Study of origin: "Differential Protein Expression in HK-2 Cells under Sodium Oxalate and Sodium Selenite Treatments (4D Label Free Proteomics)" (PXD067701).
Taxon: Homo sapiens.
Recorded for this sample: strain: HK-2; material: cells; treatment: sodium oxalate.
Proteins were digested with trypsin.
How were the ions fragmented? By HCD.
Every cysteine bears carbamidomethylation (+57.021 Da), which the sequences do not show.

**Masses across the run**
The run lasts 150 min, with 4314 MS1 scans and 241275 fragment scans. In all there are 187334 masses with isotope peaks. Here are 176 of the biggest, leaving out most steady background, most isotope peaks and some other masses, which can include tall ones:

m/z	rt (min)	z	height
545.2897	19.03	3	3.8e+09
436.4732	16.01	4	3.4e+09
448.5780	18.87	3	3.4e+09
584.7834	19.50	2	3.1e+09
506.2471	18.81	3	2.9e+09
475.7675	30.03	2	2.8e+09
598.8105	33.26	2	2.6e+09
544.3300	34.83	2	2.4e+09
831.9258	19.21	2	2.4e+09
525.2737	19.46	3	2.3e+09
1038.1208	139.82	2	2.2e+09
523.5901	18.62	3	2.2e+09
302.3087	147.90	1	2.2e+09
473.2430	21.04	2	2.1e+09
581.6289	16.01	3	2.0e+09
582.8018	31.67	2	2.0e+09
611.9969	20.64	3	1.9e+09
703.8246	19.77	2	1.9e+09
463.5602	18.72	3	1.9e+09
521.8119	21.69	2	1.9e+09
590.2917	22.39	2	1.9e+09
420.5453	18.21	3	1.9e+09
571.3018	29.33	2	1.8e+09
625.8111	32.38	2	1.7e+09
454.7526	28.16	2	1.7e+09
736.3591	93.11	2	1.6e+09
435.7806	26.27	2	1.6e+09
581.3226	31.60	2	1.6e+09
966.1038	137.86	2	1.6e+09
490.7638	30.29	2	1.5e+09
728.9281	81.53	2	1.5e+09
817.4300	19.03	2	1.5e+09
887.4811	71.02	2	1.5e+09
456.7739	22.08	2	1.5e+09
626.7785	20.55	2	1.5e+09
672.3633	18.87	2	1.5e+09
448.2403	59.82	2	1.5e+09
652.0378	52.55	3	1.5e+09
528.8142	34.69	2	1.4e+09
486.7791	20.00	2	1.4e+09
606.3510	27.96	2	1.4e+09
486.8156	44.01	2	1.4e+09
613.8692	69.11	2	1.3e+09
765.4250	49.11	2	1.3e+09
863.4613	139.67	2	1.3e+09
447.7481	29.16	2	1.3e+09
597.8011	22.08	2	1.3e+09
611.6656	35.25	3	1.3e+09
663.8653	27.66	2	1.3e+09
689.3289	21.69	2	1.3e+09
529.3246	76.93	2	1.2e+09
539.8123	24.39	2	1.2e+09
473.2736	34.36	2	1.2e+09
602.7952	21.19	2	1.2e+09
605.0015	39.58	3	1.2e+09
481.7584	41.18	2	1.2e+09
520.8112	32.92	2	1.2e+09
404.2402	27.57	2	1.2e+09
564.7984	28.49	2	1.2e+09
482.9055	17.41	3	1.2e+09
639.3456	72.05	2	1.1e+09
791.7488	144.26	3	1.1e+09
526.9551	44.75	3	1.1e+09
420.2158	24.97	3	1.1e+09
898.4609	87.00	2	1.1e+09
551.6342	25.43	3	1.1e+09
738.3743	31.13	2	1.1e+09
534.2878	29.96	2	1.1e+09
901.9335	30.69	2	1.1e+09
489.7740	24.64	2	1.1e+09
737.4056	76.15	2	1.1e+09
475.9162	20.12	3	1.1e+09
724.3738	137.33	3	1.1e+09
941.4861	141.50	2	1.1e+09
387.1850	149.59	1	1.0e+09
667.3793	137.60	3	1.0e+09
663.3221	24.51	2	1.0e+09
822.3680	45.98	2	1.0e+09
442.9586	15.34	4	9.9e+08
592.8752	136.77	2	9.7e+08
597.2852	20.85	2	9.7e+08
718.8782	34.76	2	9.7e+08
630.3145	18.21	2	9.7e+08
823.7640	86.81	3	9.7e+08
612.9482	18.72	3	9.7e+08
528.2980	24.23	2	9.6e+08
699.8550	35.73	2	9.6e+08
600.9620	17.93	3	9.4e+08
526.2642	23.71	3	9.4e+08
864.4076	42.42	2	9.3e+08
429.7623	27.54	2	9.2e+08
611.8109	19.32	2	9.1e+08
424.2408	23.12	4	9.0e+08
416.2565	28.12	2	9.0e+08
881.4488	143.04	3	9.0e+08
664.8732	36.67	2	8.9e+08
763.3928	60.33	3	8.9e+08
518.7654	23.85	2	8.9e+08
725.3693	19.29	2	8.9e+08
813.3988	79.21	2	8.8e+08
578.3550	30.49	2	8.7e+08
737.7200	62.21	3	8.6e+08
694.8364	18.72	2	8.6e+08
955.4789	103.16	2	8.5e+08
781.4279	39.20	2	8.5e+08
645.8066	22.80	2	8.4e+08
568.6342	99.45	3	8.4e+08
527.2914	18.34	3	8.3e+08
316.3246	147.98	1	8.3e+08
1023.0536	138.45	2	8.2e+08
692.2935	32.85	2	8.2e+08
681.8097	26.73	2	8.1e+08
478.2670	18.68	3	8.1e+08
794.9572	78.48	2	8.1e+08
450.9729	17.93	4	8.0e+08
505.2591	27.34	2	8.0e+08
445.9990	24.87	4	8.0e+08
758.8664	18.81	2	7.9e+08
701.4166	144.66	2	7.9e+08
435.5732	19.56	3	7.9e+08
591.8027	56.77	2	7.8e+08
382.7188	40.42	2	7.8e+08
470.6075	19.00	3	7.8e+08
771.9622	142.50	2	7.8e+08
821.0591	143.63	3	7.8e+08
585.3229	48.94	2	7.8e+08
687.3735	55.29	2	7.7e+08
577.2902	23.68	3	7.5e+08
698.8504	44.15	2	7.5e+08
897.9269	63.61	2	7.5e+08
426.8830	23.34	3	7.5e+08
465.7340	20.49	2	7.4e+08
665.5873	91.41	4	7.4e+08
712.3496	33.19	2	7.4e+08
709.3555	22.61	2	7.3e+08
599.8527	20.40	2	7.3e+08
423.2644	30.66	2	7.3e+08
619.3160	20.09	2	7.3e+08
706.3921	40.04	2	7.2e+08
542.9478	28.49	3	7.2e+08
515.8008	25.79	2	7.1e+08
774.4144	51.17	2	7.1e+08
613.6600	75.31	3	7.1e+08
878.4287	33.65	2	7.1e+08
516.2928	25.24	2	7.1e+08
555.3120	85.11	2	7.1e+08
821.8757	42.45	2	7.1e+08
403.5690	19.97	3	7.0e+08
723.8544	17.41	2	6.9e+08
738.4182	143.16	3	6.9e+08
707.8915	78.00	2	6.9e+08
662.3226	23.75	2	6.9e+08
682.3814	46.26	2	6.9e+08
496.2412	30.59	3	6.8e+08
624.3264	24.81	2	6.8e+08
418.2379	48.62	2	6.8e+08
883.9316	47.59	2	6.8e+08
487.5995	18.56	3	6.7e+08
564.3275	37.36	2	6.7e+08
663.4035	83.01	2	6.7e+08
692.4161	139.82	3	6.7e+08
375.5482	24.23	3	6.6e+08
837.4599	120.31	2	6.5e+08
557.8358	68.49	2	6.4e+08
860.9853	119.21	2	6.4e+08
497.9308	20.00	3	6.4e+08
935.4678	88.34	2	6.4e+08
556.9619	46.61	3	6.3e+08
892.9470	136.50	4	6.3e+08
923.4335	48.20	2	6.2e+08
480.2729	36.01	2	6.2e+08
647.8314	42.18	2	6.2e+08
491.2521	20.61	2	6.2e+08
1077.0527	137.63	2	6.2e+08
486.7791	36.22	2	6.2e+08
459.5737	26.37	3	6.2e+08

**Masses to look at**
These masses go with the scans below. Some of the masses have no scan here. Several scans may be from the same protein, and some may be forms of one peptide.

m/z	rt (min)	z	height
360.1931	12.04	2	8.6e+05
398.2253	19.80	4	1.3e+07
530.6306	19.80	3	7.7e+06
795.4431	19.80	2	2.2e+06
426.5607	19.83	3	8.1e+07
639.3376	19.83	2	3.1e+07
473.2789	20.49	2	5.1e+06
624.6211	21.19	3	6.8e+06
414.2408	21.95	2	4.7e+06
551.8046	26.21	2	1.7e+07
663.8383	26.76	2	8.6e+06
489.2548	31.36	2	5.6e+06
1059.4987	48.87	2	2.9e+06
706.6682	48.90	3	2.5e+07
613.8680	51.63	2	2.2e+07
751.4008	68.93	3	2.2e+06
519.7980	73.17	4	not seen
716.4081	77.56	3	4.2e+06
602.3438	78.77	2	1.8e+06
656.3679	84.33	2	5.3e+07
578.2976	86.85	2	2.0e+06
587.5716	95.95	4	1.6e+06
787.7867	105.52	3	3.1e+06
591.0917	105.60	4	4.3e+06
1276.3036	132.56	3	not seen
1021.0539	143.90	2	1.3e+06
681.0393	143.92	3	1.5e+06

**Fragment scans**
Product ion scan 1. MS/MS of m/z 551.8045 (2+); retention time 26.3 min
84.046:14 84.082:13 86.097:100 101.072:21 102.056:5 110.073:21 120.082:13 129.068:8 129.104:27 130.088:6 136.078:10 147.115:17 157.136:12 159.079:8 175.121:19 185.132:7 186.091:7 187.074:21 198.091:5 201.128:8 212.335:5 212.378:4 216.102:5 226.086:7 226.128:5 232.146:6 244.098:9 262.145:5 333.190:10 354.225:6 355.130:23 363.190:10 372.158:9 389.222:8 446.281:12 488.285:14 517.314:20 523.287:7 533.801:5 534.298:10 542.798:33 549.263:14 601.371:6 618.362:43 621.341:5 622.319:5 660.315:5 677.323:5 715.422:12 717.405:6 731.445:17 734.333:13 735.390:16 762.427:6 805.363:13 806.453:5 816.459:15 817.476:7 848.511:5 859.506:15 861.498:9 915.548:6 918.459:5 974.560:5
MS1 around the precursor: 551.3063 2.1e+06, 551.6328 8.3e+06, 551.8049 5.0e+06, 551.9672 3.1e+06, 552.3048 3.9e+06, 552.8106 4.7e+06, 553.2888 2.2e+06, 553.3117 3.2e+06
Candidates:
#1 QDQLTALTGR 0.99
Fragment matches:
- L/I immonium, 86.097
- y6, 618.362
- p-18^2+, 542.798
- b3-17, 355.130
- a1, 101.072
- y5, 517.314
- y1, 175.121
- y7, 731.445
- y8, 859.506
- Q-17 immonium, 84.046
- y4, 446.281
- AL-28 internal, 157.136
- y3, 333.190
- b3, 372.158
- b2, 244.098
- TG internal, 159.079
- AL internal, 185.132
- b2-18, 226.086
- y2, 232.146
- a2, 216.102

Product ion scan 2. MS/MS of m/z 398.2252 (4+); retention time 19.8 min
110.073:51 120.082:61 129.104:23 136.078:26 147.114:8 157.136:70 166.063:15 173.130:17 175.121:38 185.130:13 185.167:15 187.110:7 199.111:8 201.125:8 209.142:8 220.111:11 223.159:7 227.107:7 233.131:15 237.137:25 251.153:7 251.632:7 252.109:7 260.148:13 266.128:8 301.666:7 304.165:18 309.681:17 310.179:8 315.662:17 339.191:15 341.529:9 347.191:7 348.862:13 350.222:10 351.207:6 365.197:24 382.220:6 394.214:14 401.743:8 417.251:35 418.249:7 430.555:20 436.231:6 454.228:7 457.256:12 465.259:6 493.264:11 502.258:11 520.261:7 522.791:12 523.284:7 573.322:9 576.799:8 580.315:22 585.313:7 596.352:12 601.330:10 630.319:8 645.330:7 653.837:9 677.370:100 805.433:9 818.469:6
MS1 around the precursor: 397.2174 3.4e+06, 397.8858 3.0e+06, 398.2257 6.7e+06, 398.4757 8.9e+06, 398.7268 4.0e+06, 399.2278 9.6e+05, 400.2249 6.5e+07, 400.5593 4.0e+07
Candidates:
#1 AIVHINHQPYLER 0.99
Fragment matches:
- y5, 677.370
- a2, 157.136
- H immonium, 110.073
- y1, 175.121
- y3, 417.251
- Y immonium, 136.078
- VH internal, 237.137
- HIN internal, 365.197
- y4, 580.315
- y2, 304.165
- y5^2+, 339.191
- y6-18^2+, 394.214
- b2, 185.130
- b8^2+, 457.256
- HINH internal, 502.258
- IVH internal, 350.222
- y6, 805.433
- y10^2+, 653.837
- VH-28 internal, 209.142
- HQ internal, 266.128
- y9-17^2+, 576.799
- y9^2+, 585.313
- HI-28 internal, 223.159
- HI internal, 251.153
- y8-17^2+, 520.261
- y10-17^2+, 645.330
- y10^3+, 436.231

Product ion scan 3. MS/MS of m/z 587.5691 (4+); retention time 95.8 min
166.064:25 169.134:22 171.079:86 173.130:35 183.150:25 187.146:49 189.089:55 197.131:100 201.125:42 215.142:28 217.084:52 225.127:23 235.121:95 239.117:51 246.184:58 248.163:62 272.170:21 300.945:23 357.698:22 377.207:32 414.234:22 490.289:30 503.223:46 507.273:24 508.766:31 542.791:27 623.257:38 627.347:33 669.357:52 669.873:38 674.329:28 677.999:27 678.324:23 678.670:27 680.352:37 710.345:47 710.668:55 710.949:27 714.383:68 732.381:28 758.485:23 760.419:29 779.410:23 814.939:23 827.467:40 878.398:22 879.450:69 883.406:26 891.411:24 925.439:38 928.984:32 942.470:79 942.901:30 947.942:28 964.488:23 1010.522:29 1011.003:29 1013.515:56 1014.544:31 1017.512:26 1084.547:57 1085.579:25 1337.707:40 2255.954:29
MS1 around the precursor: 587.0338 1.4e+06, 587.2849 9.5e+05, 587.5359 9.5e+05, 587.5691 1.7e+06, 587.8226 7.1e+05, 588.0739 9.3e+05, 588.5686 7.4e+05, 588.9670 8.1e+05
Candidates:
#1 LTLYDIAHT[-18.0106]PGVAADLSHIETK 0.80
#2 LTLYD[-18.0106]IAHTPGVAADLSHIETK 0.05
The fragments leave the site open.
Fragment matches for the first candidate:
- b2-18, 197.131
- y6, 714.383
- y2, 248.163
- y10, 1084.547
- y9, 1013.515
- y13^2+, 669.357
- a2, 187.146
- y13, 1337.707
- y7, 827.467
- y5, 627.347
- y18^2+, 928.984
- y3, 377.207
- y4, 490.289
- b9, 1010.522
- b2, 215.142
- y10^2+, 542.791
- y9^2+, 507.273
- y15^2+, 779.410
- y16^2+, 814.939
- y7^2+, 414.234
- y6^2+, 357.698

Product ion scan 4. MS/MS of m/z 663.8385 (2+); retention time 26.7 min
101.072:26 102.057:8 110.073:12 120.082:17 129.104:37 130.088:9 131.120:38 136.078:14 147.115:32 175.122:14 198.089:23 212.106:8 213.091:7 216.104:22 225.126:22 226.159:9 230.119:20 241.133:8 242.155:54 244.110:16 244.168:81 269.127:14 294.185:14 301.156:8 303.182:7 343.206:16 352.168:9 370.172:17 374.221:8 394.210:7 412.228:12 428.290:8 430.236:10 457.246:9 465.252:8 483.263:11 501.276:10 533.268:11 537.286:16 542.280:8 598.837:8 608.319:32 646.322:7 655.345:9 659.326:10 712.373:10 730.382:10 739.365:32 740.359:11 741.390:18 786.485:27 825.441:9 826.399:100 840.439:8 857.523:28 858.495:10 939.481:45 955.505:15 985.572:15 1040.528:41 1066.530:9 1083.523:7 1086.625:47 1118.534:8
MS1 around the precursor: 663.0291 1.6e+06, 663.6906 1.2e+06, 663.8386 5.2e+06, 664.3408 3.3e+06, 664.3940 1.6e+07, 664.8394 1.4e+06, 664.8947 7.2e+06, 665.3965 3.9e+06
Candidates:
#1 AGSATLSMAYAGAR 0.99
Fragment matches:
- y8, 826.399
- y9, 939.481
- y10, 1040.528
- y6, 608.319
- y7, 739.365
- a2, 101.072
- b3-18, 198.089
- b3, 216.104
- b5-18, 370.172
- y5, 537.286
- y1, 175.122
- Y immonium, 136.078
- b4-18, 269.127
- b6-18, 483.263
- b6, 501.276
- y4, 374.221
- y3, 303.182

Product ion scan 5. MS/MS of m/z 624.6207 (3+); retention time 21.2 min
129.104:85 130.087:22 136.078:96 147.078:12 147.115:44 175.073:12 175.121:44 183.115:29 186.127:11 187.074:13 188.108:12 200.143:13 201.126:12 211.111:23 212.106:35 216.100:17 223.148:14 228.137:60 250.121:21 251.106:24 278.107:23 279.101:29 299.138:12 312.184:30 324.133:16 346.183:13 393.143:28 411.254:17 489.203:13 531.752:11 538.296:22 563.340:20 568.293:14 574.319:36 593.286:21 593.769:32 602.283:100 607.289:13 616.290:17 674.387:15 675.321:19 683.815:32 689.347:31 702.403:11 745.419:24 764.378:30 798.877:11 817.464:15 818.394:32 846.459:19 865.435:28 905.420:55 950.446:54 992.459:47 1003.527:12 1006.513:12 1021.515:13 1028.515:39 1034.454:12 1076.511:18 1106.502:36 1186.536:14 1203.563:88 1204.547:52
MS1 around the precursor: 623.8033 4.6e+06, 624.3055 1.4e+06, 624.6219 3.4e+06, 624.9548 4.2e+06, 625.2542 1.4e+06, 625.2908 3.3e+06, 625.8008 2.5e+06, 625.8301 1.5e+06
Candidates:
#1 INYDYPNSSEDYVHR 0.99
Fragment matches:
- y10^2+, 602.283
- Y immonium, 136.078
- y10, 1203.563
- b2, 228.137
- y7, 905.420
- y8, 992.459
- y1, 175.121
- y9, 1106.502
- y4, 574.319
- PN internal, 212.106
- y10-17^2+, 593.769
- y11^2+, 683.815
- y6, 818.394
- y5, 689.347
- y2, 312.184
- YD internal, 279.101
- YD-28 internal, 251.106
- b2-17, 211.111
- y3, 411.254
- y10-17, 1186.536
- a2, 200.143
- b4-17, 489.203
- PNS internal, 299.138
- SS-28 internal, 147.078
- SS internal, 175.073

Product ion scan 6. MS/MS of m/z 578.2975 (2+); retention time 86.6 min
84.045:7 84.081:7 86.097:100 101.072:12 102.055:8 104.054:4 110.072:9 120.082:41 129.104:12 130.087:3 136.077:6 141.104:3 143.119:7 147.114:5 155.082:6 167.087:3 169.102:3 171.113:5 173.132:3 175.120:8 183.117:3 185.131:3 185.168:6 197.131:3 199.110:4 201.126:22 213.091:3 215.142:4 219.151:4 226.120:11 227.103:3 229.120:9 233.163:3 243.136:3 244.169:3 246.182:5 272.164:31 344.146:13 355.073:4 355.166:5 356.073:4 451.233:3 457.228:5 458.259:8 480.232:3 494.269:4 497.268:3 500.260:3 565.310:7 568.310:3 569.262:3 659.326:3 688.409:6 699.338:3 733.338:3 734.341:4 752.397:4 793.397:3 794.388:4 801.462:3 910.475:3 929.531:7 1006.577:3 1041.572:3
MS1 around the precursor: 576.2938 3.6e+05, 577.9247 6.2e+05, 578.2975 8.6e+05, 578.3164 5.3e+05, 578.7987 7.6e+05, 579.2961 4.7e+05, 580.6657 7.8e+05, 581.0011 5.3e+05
Candidates:
#1 DIDLMAPQPGV 0.98
Fragment matches:
- L/I immonium, 86.097
- y3, 272.164
- a2, 201.126
- b3, 344.146
- Q immonium, 101.072
- b2, 229.120
- Q-17 immonium, 84.045
- b4, 457.228
- M immonium, 104.054
- y7, 699.338
- y6, 568.310
- y5, 497.268

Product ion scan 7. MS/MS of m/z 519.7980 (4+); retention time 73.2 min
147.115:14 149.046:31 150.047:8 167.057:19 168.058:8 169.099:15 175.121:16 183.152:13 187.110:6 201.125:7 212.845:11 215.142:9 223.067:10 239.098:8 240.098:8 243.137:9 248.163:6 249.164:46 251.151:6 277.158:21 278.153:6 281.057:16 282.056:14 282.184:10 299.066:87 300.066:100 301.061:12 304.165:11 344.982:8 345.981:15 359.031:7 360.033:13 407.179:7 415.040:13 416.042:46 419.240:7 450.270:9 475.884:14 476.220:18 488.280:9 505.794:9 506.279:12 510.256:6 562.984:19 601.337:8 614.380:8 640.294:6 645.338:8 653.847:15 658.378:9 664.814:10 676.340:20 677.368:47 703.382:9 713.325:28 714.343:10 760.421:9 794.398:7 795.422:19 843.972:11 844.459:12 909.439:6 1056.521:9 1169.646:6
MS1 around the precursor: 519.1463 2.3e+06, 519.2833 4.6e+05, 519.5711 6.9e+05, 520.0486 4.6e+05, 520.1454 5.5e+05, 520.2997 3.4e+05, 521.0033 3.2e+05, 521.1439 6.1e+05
Against scan 2, the neutral mass is about 486.29 Da heavier. Recurring here: scan 2's y1, y2, y5 and y10^2+.
Candidates:
#1 YLLPAIVHINHQPYLER 0.99
Fragment matches:
- y5, 677.368
- a2, 249.164
- b2, 277.158
- y14^3+, 562.984
- y1, 175.121
- y10^2+, 653.847
- y14^2+, 843.972
- y2, 304.165
- LPA internal, 282.184
- y8, 1056.521
- y11^2+, 703.382
- y10-17^2+, 645.338

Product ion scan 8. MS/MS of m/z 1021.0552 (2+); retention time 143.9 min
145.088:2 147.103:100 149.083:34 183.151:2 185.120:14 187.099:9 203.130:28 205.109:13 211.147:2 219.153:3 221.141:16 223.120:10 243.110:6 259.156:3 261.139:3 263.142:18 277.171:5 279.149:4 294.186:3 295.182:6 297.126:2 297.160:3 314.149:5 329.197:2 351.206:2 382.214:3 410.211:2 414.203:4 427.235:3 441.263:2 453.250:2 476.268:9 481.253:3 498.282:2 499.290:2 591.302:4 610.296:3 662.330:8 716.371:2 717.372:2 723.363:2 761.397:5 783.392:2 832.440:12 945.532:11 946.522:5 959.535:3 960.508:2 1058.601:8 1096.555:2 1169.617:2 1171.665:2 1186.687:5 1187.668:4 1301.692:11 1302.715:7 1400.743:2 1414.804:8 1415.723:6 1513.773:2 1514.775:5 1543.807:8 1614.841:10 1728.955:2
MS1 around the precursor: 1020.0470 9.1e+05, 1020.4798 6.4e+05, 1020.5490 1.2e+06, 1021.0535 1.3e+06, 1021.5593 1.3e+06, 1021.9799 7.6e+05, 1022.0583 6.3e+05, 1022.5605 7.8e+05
Candidates:
#1 GNAALAELDQLLAVADFGPR 0.98
Fragment matches:
- y8, 832.440
- y12, 1301.692
- y9, 945.532
- y15, 1614.841
- y4, 476.268
- y10, 1058.601
- y6, 662.330
- y14, 1543.807
- y13, 1414.804
- b3, 243.110
- y7, 761.397
- y11, 1186.687
- b4, 314.149
- y5, 591.302
- b7-17, 610.296
- b5, 427.235
- b6-17, 481.253
- y3, 329.197
- y11-17, 1169.617
- b4-17, 297.126
- b5-17, 410.211
- b8-17, 723.363
- b11, 1096.555

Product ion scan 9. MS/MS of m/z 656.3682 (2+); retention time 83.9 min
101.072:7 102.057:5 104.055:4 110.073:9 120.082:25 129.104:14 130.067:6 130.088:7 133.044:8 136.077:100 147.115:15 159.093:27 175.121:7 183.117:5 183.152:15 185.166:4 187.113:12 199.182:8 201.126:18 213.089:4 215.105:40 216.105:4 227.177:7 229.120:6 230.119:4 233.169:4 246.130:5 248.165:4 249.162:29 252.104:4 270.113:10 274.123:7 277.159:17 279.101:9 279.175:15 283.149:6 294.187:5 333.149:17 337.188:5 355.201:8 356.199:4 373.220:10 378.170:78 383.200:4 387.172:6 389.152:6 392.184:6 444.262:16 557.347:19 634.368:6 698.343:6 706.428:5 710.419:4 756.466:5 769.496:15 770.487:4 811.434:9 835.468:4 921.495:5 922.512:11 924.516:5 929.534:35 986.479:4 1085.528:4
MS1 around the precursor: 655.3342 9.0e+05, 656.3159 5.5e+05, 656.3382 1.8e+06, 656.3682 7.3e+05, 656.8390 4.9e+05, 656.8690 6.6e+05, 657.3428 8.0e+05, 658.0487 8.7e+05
Candidates:
#1 DGPICLVLAPTR 0.99
Fragment matches:
- y8, 929.534
- y5, 557.347
- y4, 444.262
- y7, 769.496
- b3, 270.113
- y3, 373.220
- C(cam) immonium, 133.044
- a4, 355.201
- y1, 175.121
- b9-18, 921.495
- y3-17, 356.199
- b4, 383.200
- b3-18, 252.104

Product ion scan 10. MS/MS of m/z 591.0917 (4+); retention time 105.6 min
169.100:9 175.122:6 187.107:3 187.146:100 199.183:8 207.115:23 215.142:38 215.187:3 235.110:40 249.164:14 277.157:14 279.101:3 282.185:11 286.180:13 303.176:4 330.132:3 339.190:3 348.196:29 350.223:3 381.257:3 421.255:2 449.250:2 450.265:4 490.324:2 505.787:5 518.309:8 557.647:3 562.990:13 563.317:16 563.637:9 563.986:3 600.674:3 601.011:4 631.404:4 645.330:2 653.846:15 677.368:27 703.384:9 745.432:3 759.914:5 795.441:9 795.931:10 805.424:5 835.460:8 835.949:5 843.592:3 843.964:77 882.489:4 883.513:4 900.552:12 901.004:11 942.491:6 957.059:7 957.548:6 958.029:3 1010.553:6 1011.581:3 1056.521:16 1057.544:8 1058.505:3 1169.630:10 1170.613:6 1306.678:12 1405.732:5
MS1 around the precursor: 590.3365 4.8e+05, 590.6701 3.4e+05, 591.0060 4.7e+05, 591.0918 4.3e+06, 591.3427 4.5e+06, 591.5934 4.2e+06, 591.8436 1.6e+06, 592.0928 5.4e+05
Compared with scan 7, this peptide measures about 285.17 Da heavier. Shared peaks include that scan's y1, y5, y8, y10^2+, y11^2+, y14^2+ and y14^3+.
Candidates:
#1 TLAYLLPAIVHINHQPYLER 0.99
Fragment matches:
- a2, 187.146
- y14^2+, 843.964
- AY internal, 235.110
- b2, 215.142
- LAY internal, 348.196
- y5, 677.368
- AY-28 internal, 207.115
- y8, 1056.521
- y10^2+, 653.846
- YL internal, 277.157
- YL-28 internal, 249.164
- b3, 286.180
- y14^3+, 562.990
- y10, 1306.678
- LPA internal, 282.185
- y9, 1169.630
- y13^2+, 795.441
- PA internal, 169.100
- y11^2+, 703.384
- y14-17^2+, 835.460
- y16^2+, 957.059
- y7, 942.491
- y1, 175.122
- y6, 805.424
- y12^2+, 759.914
- y11, 1405.732
- PAIVHI internal, 631.404
- b16-18^2+, 882.489
- y15^3+ M+1, 601.011
- IVH internal, 350.223
- y15^3+, 600.674
- PAIV internal, 381.257
- y5^2+, 339.190
- b4, 449.250
- y10-17^2+, 645.330

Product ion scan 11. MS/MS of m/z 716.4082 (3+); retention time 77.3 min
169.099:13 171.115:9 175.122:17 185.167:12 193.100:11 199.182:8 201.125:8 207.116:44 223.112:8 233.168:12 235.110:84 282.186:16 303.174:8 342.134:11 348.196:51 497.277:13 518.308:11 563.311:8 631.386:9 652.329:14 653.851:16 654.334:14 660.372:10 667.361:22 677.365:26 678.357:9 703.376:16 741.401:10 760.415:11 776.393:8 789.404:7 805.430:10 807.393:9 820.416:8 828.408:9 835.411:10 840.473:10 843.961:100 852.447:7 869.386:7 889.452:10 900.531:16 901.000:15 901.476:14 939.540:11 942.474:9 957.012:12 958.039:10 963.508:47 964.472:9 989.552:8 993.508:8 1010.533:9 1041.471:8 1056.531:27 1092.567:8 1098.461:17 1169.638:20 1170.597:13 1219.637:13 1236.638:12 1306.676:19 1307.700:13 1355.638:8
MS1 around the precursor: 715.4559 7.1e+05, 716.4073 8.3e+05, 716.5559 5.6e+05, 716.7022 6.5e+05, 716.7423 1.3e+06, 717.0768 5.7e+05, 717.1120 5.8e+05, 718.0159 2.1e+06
Against scan 7, the neutral mass is about 71.04 Da heavier. Shared peaks include that scan's y1, y5, y8, y10^2+, y11^2+ and y14^2+. Shifted by that mass: that scan's b2 to 348.196 (b3 here).
Candidates:
#1 AYLLPAIVHINHQPYLER 0.99
Fragment matches:
- y14^2+, 843.961
- b2, 235.110
- b3, 348.196
- a2, 207.116
- y8, 1056.531
- y5, 677.365
- y9, 1169.638
- y10, 1306.676
- y1, 175.122
- y10^2+, 653.851
- y11^2+, 703.376
- y6, 805.430
- y7, 942.474

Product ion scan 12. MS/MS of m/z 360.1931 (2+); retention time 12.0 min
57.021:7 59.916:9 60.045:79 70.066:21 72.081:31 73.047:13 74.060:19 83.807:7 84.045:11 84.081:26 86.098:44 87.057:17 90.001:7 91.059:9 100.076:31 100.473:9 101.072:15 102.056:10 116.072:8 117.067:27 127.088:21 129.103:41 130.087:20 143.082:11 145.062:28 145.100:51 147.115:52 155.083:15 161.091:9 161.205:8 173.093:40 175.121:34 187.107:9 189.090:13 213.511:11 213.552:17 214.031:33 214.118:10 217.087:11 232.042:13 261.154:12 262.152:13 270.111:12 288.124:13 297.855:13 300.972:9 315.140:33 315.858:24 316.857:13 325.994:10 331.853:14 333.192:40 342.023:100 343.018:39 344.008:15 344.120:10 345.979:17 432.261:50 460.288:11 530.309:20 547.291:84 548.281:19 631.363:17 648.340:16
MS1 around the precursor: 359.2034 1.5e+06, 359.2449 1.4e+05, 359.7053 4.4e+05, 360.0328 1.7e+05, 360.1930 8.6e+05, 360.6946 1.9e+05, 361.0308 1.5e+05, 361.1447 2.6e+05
Candidates:
#1 ATDVASR 0.99
Fragment matches:
- y5, 547.291
- S immonium, 60.045
- a2, 145.100
- y4, 432.261
- y3, 333.192
- b2, 173.093
- y1, 175.121
- V immonium, 72.081
- T immonium, 74.060
- y6, 648.340
- b2-18, 155.083
- b3, 288.124
- y2, 262.152
- b3-18, 270.111

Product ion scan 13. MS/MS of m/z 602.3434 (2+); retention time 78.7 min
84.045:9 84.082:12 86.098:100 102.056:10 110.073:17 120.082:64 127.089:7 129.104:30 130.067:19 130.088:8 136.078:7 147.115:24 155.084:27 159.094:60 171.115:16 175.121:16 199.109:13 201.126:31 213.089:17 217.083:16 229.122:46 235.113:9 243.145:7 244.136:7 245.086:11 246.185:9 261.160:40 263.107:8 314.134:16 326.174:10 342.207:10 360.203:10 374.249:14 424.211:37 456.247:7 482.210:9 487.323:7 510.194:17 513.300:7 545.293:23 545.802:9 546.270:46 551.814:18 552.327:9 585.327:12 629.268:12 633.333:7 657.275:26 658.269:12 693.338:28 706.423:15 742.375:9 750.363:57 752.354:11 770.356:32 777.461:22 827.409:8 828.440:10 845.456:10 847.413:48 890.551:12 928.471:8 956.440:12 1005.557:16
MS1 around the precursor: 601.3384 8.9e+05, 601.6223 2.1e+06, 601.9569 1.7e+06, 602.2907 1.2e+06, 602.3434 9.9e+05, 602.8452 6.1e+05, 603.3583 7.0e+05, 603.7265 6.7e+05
Candidates:
#1 TPDLAFEAIVK 0.99
Fragment matches:
- L/I immonium, 86.098
- F immonium, 120.082
- y1-18, 129.104
- y1, 147.115
- y7, 777.461
- y10^2+, 551.814
- y9, 1005.557
- b3, 314.134
- a2, 171.115
- y6, 706.423
- b2, 199.109
- K-17 immonium, 84.082
- y8, 890.551
- PDL internal, 326.174
- E immonium, 102.056
- y2, 246.185
- E-18 immonium, 84.045
- b8-18, 827.409
- y1-17, 130.088

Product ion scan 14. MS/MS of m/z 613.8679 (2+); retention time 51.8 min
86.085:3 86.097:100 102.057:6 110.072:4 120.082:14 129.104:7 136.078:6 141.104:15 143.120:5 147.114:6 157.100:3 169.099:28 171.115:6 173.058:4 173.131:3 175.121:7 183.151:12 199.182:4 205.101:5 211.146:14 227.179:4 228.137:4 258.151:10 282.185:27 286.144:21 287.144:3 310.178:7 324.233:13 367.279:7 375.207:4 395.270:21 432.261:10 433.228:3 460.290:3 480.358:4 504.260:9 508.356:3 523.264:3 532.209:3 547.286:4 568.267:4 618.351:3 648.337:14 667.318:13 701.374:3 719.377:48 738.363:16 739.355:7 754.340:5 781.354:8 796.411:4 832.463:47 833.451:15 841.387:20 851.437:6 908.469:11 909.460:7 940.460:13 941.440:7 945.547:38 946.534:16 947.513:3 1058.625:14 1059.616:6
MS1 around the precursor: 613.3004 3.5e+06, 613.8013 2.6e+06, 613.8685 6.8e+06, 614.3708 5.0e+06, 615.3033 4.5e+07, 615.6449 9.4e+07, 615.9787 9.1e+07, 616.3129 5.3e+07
Against scan 12, the neutral mass is about 507.35 Da heavier. The peaks in common include scan 12's y1, y4, y5 and y6.
Candidates:
#1 APILIATDVASR 0.99
Fragment matches:
- L/I immonium, 86.097
- y7, 719.377
- y8, 832.463
- y9, 945.547
- b2, 169.099
- b3, 282.185
- b4, 395.270
- DVA internal, 286.144
- a2, 141.104
- y10, 1058.625
- PI internal, 211.146
- y6, 648.337
- PIL internal, 324.233
- PI-28 internal, 183.151
- y4, 432.261
- y1, 175.121
- VA internal, 171.115
- VA-28 internal, 143.120
- IL internal, 227.179
- IL-28 internal, 199.182
- y5, 547.286
- a5, 480.358
- b5, 508.356

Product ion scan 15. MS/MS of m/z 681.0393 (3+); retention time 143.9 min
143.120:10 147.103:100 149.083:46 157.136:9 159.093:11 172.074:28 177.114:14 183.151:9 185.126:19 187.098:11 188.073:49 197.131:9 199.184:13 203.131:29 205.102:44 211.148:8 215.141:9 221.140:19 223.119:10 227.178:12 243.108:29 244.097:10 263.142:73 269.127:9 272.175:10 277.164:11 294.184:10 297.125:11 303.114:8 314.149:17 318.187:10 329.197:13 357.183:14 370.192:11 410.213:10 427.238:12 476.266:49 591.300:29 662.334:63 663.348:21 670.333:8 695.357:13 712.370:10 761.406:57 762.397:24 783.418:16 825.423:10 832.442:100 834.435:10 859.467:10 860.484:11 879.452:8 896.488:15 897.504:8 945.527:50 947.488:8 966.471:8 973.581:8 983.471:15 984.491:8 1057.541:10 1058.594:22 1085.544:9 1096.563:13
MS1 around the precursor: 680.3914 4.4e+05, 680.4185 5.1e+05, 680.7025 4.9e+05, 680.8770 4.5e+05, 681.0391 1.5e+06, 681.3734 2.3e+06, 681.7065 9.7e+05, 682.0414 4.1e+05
Same neutral mass as scan 8, in a different charge state and at about the same time. Recurring here: scan 8's y3, y4, y5, y6, y7, y8, y9 and y10.
Candidates:
#1 GNAALAELDQLLAVADFGPR 0.99
Fragment matches:
- y8, 832.442
- y6, 662.334
- y7, 761.406
- y9, 945.527
- y4, 476.266
- b3, 243.108
- y5, 591.300
- b2, 172.074
- y10, 1058.594
- b4, 314.149
- b10, 983.471
- LDQ internal, 357.183
- y3, 329.197
- b11, 1096.563
- b5, 427.238
- b4-17, 297.125
- y2, 272.175
- b5-17, 410.213
- b10-17, 966.471

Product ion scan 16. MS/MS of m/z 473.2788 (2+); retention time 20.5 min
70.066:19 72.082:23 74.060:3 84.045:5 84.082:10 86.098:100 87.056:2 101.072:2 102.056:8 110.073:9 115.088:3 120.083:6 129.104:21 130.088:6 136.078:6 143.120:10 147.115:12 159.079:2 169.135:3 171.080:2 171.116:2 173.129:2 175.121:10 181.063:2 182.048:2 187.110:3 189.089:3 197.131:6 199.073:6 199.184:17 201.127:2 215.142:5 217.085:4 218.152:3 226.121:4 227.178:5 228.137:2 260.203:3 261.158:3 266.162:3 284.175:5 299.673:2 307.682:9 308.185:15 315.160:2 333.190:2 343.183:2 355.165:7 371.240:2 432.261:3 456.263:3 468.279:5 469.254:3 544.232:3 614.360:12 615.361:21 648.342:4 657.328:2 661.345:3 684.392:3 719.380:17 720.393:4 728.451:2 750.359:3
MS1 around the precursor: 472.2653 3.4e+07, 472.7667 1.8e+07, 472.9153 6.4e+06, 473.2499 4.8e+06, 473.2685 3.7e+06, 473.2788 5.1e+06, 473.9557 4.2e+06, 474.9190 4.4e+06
Compared with scan 12, this peptide measures about 226.17 Da heavier. The peaks in common include that scan's y1, y3, y4 and y6.
Candidates:
#1 LIATDVASR 0.55
#2 LLATDVASR 0.10
Leucine and isoleucine cannot be told apart here.
Fragment matches for the first candidate:
- L/I immonium, 86.098
- V immonium, 72.082
- y7, 719.380
- a2, 199.184
- y1, 175.121
- b2, 227.178
- y6, 648.342
- T immonium, 74.060
- b7, 684.392
- y4, 432.261
- y3, 333.190

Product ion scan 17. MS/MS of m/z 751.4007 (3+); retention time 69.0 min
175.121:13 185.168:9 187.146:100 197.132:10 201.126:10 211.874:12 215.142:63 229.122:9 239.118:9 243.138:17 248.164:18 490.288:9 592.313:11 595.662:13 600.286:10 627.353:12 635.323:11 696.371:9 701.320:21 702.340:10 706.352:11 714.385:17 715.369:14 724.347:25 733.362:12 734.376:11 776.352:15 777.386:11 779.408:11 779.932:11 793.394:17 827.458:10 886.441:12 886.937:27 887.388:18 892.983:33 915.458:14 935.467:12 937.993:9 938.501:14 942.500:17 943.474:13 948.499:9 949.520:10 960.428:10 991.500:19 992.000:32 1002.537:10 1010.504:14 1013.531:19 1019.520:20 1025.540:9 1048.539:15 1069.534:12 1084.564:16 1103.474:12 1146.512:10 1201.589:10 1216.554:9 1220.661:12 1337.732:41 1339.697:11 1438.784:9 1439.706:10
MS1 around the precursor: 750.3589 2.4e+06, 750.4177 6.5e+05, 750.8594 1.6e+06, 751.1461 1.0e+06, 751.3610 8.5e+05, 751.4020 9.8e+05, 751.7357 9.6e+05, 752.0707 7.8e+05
Candidates:
#1 TLYDIAHTPGVAADLSHIETK 0.99
Fragment matches:
- a2, 187.146
- b2, 215.142
- y13, 1337.732
- y19^2+, 1019.520
- y9, 1013.531
- y2, 248.164
- y6, 714.385
- IE internal, 243.138
- y8, 942.500
- y10, 1084.564
- b18^2+, 938.501
- y19-18^2+, 1010.504
- b8, 915.458
- y5, 627.353
- b10, 1069.534
- y15-18^2+, 779.408
- y11^2+, 592.313
- b2-18, 197.132
- y7, 827.458
- LS internal, 201.126
- y14, 1438.784
- DI internal, 229.122
- y18^2+, 937.993
- y6-18, 696.371
- HT internal, 239.118
- y4, 490.288

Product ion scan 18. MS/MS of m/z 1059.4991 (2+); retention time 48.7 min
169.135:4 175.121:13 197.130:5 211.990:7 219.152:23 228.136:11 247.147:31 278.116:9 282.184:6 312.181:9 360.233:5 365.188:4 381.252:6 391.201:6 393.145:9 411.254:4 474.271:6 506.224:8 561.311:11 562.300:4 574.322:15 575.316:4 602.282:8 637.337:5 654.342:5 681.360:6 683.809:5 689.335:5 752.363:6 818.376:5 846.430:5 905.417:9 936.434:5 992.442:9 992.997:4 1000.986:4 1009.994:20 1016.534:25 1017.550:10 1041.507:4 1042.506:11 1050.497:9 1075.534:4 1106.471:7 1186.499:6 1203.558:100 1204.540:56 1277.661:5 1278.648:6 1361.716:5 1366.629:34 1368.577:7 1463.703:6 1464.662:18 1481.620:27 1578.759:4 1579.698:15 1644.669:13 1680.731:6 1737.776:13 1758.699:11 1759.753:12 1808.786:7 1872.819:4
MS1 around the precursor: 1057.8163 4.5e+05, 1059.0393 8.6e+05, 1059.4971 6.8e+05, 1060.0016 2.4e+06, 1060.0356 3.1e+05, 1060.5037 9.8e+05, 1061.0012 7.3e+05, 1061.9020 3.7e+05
Compared with scan 5, the neutral mass is about 246.14 Da heavier. Shared peaks include that scan's y4, y5, y6, y7, y8, y10, y10^2+ and y11^2+. Moved by the same mass: that scan's b2 to 474.271 (b4 here).
Candidates:
#1 FVINYDYPNSSEDYVHR 0.99
Fragment matches:
- y10, 1203.558
- y11, 1366.629
- b2, 247.147
- y12, 1481.620
- a2, 219.152
- y4, 574.322
- y1, 175.121
- y13, 1644.669
- IN internal, 228.136
- y7, 905.417
- NYD internal, 393.145
- NY internal, 278.116
- p-18^2+, 1050.497
- y2, 312.181
- y8, 992.442
- INYD internal, 506.224
- y10^2+, 602.282
- y9, 1106.471
- b4, 474.271
- INY internal, 391.201
- b6, 752.363
- y10-17, 1186.499
- b5, 637.337
- y6, 818.376
- y11^2+, 683.809
- b3, 360.233
- y5, 689.335
- y15^2+, 936.434
- y3, 411.254

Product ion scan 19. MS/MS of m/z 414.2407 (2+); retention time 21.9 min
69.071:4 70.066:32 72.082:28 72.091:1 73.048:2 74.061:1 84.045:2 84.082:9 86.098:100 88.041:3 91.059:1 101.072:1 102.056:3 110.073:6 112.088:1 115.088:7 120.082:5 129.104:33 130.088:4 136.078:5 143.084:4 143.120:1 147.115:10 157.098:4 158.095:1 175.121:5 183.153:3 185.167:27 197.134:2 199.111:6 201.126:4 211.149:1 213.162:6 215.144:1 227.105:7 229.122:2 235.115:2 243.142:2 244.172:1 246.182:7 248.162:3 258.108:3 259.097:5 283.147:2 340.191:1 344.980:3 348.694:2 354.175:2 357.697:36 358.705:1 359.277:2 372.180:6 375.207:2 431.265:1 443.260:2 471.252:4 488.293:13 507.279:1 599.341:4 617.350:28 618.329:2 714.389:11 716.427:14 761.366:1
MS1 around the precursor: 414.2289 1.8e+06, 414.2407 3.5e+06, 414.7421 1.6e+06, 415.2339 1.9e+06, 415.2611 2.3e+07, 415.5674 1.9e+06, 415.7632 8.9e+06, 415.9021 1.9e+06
Candidates:
#1 LSHIETK 0.50
Fragment matches:
- L/I immonium, 86.098
- y6^2+, 357.697
- y1-18, 129.104
- y6, 714.389
- y1, 147.115
- K-17 immonium, 84.082
- H immonium, 110.073
- b2, 201.126
- y1-17, 130.088
- E immonium, 102.056
- y2, 248.162
- E-18 immonium, 84.045
- y6-18^2+, 348.694
- T immonium, 74.061

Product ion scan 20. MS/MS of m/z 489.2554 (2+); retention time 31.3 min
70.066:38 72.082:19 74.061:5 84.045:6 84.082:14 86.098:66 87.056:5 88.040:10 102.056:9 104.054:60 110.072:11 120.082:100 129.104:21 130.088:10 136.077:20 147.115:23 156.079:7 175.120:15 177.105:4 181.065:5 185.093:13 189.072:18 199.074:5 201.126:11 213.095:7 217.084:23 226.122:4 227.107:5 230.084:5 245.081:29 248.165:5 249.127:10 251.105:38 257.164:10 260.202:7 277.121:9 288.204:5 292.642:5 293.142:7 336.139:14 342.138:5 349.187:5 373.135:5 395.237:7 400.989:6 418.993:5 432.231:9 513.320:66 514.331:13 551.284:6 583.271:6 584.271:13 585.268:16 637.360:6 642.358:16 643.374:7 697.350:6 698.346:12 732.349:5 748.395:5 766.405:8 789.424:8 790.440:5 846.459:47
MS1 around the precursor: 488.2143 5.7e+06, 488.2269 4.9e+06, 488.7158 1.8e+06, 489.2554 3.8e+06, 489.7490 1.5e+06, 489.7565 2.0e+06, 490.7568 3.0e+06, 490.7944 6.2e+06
Candidates:
#1 MGFEPQIR 0.99
Fragment matches:
- F immonium, 120.082
- y4, 513.320
- L/I immonium, 86.098
- M immonium, 104.054
- y7, 846.459
- P immonium, 70.066
- b2, 189.072
- y5, 642.358
- y1, 175.120
- b3, 336.139
- y4^2+, 257.164
- FE-28 internal, 249.127
- FE internal, 277.121
- E immonium, 102.056
- y6, 789.424
- E-18 immonium, 84.045
- y2, 288.204

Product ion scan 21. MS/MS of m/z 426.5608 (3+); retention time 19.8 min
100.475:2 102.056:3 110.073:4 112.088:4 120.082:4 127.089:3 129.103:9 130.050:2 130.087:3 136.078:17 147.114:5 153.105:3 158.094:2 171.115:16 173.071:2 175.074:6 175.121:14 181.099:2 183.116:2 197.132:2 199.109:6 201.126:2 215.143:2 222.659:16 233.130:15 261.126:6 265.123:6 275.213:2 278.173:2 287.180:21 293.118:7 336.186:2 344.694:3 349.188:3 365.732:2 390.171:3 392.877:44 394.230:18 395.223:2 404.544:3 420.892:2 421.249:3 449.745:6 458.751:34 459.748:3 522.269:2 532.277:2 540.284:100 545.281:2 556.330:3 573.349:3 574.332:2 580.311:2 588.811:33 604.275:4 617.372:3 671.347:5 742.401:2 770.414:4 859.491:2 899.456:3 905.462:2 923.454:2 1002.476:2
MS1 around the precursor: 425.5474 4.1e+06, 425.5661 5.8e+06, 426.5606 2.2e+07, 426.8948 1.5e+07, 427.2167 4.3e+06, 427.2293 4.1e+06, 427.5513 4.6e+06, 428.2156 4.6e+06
Candidates:
#1 TPYEVDELRR 0.99
Fragment matches:
- y8^2+, 540.284
- y9^3+, 392.877
- y7^2+, 458.751
- y9^2+, 588.811
- y4^2+, 287.180
- y6^2+, 394.230
- Y immonium, 136.078
- y3^2+, 222.659
- a2, 171.115
- PY-28 internal, 233.130
- y1, 175.121
- YE internal, 293.118
- y7-18^2+, 449.745
- YE-28 internal, 265.123
- b2, 199.109
- PY internal, 261.126
- y5-17, 671.347
- R-17 immonium, 112.088
- y6-17, 770.414
- y5^2+, 344.694
- y4, 573.349
- PYE internal, 390.171
- E immonium, 102.056
- y4-17, 556.330
- y7-17, 899.456
- b2-18, 181.099
- y4-18^2+, 278.173
- y5-17^2+, 336.186
- y1-17, 158.094

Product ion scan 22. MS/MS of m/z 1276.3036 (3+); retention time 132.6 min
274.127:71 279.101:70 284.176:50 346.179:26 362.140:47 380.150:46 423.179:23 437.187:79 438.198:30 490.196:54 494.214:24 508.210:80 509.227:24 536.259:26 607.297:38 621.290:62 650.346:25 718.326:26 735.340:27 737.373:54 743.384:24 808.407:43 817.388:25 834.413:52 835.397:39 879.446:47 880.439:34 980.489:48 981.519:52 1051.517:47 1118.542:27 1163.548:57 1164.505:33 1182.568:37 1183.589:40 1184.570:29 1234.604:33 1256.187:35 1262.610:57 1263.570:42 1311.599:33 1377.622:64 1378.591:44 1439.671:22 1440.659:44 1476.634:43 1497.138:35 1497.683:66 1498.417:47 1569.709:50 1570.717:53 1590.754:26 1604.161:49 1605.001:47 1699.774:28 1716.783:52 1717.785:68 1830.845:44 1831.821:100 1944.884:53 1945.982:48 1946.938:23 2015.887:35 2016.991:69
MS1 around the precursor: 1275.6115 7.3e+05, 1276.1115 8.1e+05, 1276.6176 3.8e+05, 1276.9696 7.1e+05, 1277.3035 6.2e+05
Candidates:
#1 DYTQINVGNLELSANHNILQIVDVCMESEKDHK 0.90
Fragment matches:
- b4, 508.210
- b2, 279.101
- y14, 1717.785
- b5, 621.290
- b4-18, 490.196
- b7, 834.413
- y2, 284.176
- b3-18, 362.140
- b3, 380.150
- y15, 1830.845
- y12, 1476.634
- y14-18, 1699.774
- b10, 1118.542
- b6, 735.340
- b6-17, 718.326
- b7-17, 817.388
- y6, 743.384
Looks chimeric with: LCYVALDFEQEMATAASSSSLEK (2+, m/z 1275.61): b2 274.127, b4 536.259, b5 607.297, y6 650.346, y7 737.373, y9 879.446, b13 1570.717

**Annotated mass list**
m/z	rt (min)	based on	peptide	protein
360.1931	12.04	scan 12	ATDVASR	DDX17 (or a close relative)
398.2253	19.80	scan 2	AIVHINHQPYLER	DDX17
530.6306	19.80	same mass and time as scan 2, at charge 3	AIVHINHQPYLER	DDX17
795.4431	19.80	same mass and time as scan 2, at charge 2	AIVHINHQPYLER	DDX17
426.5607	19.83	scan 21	TPYEVDELRR	DDX17
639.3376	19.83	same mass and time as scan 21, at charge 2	TPYEVDELRR	DDX17
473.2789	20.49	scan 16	LIATDVASR (uncertain)	DDX17 (or a close relative), if the peptide is right
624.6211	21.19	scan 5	INYDYPNSSEDYVHR	DDX17
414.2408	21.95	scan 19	LSHIETK (uncertain)	MDH2, if the peptide is right
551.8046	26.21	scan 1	QDQLTALTGR	MDH2
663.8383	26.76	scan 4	AGSATLSMAYAGAR	MDH2
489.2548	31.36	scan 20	MGFEPQIR	DDX17 (or a close relative)
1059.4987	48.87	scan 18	FVINYDYPNSSEDYVHR	DDX17
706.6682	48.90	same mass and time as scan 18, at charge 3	FVINYDYPNSSEDYVHR	DDX17
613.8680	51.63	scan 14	APILIATDVASR	DDX17 (or a close relative)
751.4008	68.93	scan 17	TLYDIAHTPGVAADLSHIETK	MDH2
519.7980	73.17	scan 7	YLLPAIVHINHQPYLER	DDX17
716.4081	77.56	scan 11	AYLLPAIVHINHQPYLER	DDX17
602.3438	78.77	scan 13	TPDLAFEAIVK	DNM2
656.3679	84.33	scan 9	DGPICLVLAPTR	DDX17 (or a close relative)
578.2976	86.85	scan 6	DIDLMAPQPGV	TOMM6
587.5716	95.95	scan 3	LTLYDIAHT[-18.0106]PGVAADLSHIETK (site uncertain)	MDH2
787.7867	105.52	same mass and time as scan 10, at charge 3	TLAYLLPAIVHINHQPYLER	DDX17
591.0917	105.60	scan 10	TLAYLLPAIVHINHQPYLER	DDX17
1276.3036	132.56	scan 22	DYTQINVGNLELSANHNILQIVDVCMESEKDHK	DDX17
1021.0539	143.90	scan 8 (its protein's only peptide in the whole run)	GNAALAELDQLLAVADFGPR	RBFA (rests on one peptide)
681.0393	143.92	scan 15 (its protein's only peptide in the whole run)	GNAALAELDQLLAVADFGPR	RBFA (rests on one peptide)

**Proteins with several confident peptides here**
- Scans 1, 3, 4 and 17: 4 peptides of Malate dehydrogenase, mitochondrial (MDH2, P40926). These scans cover residues 53-74, 220-229 and 244-257 of its 338 residues. Scan 19 may belong here too.
- Scans 2, 5, 7, 9, 10, 11, 12, 14, 18, 20, 21 and 22: 12 peptides of Probable ATP-dependent RNA helicase DDX17 (DDX17, Q92841). These scans cover residues 145-154, 222-241, 243-254, 333-340, 373-405, 469-480 and 489-505 of its 729 residues. 4 of the peptides could also come from a close relative. Scan 16 may belong here too.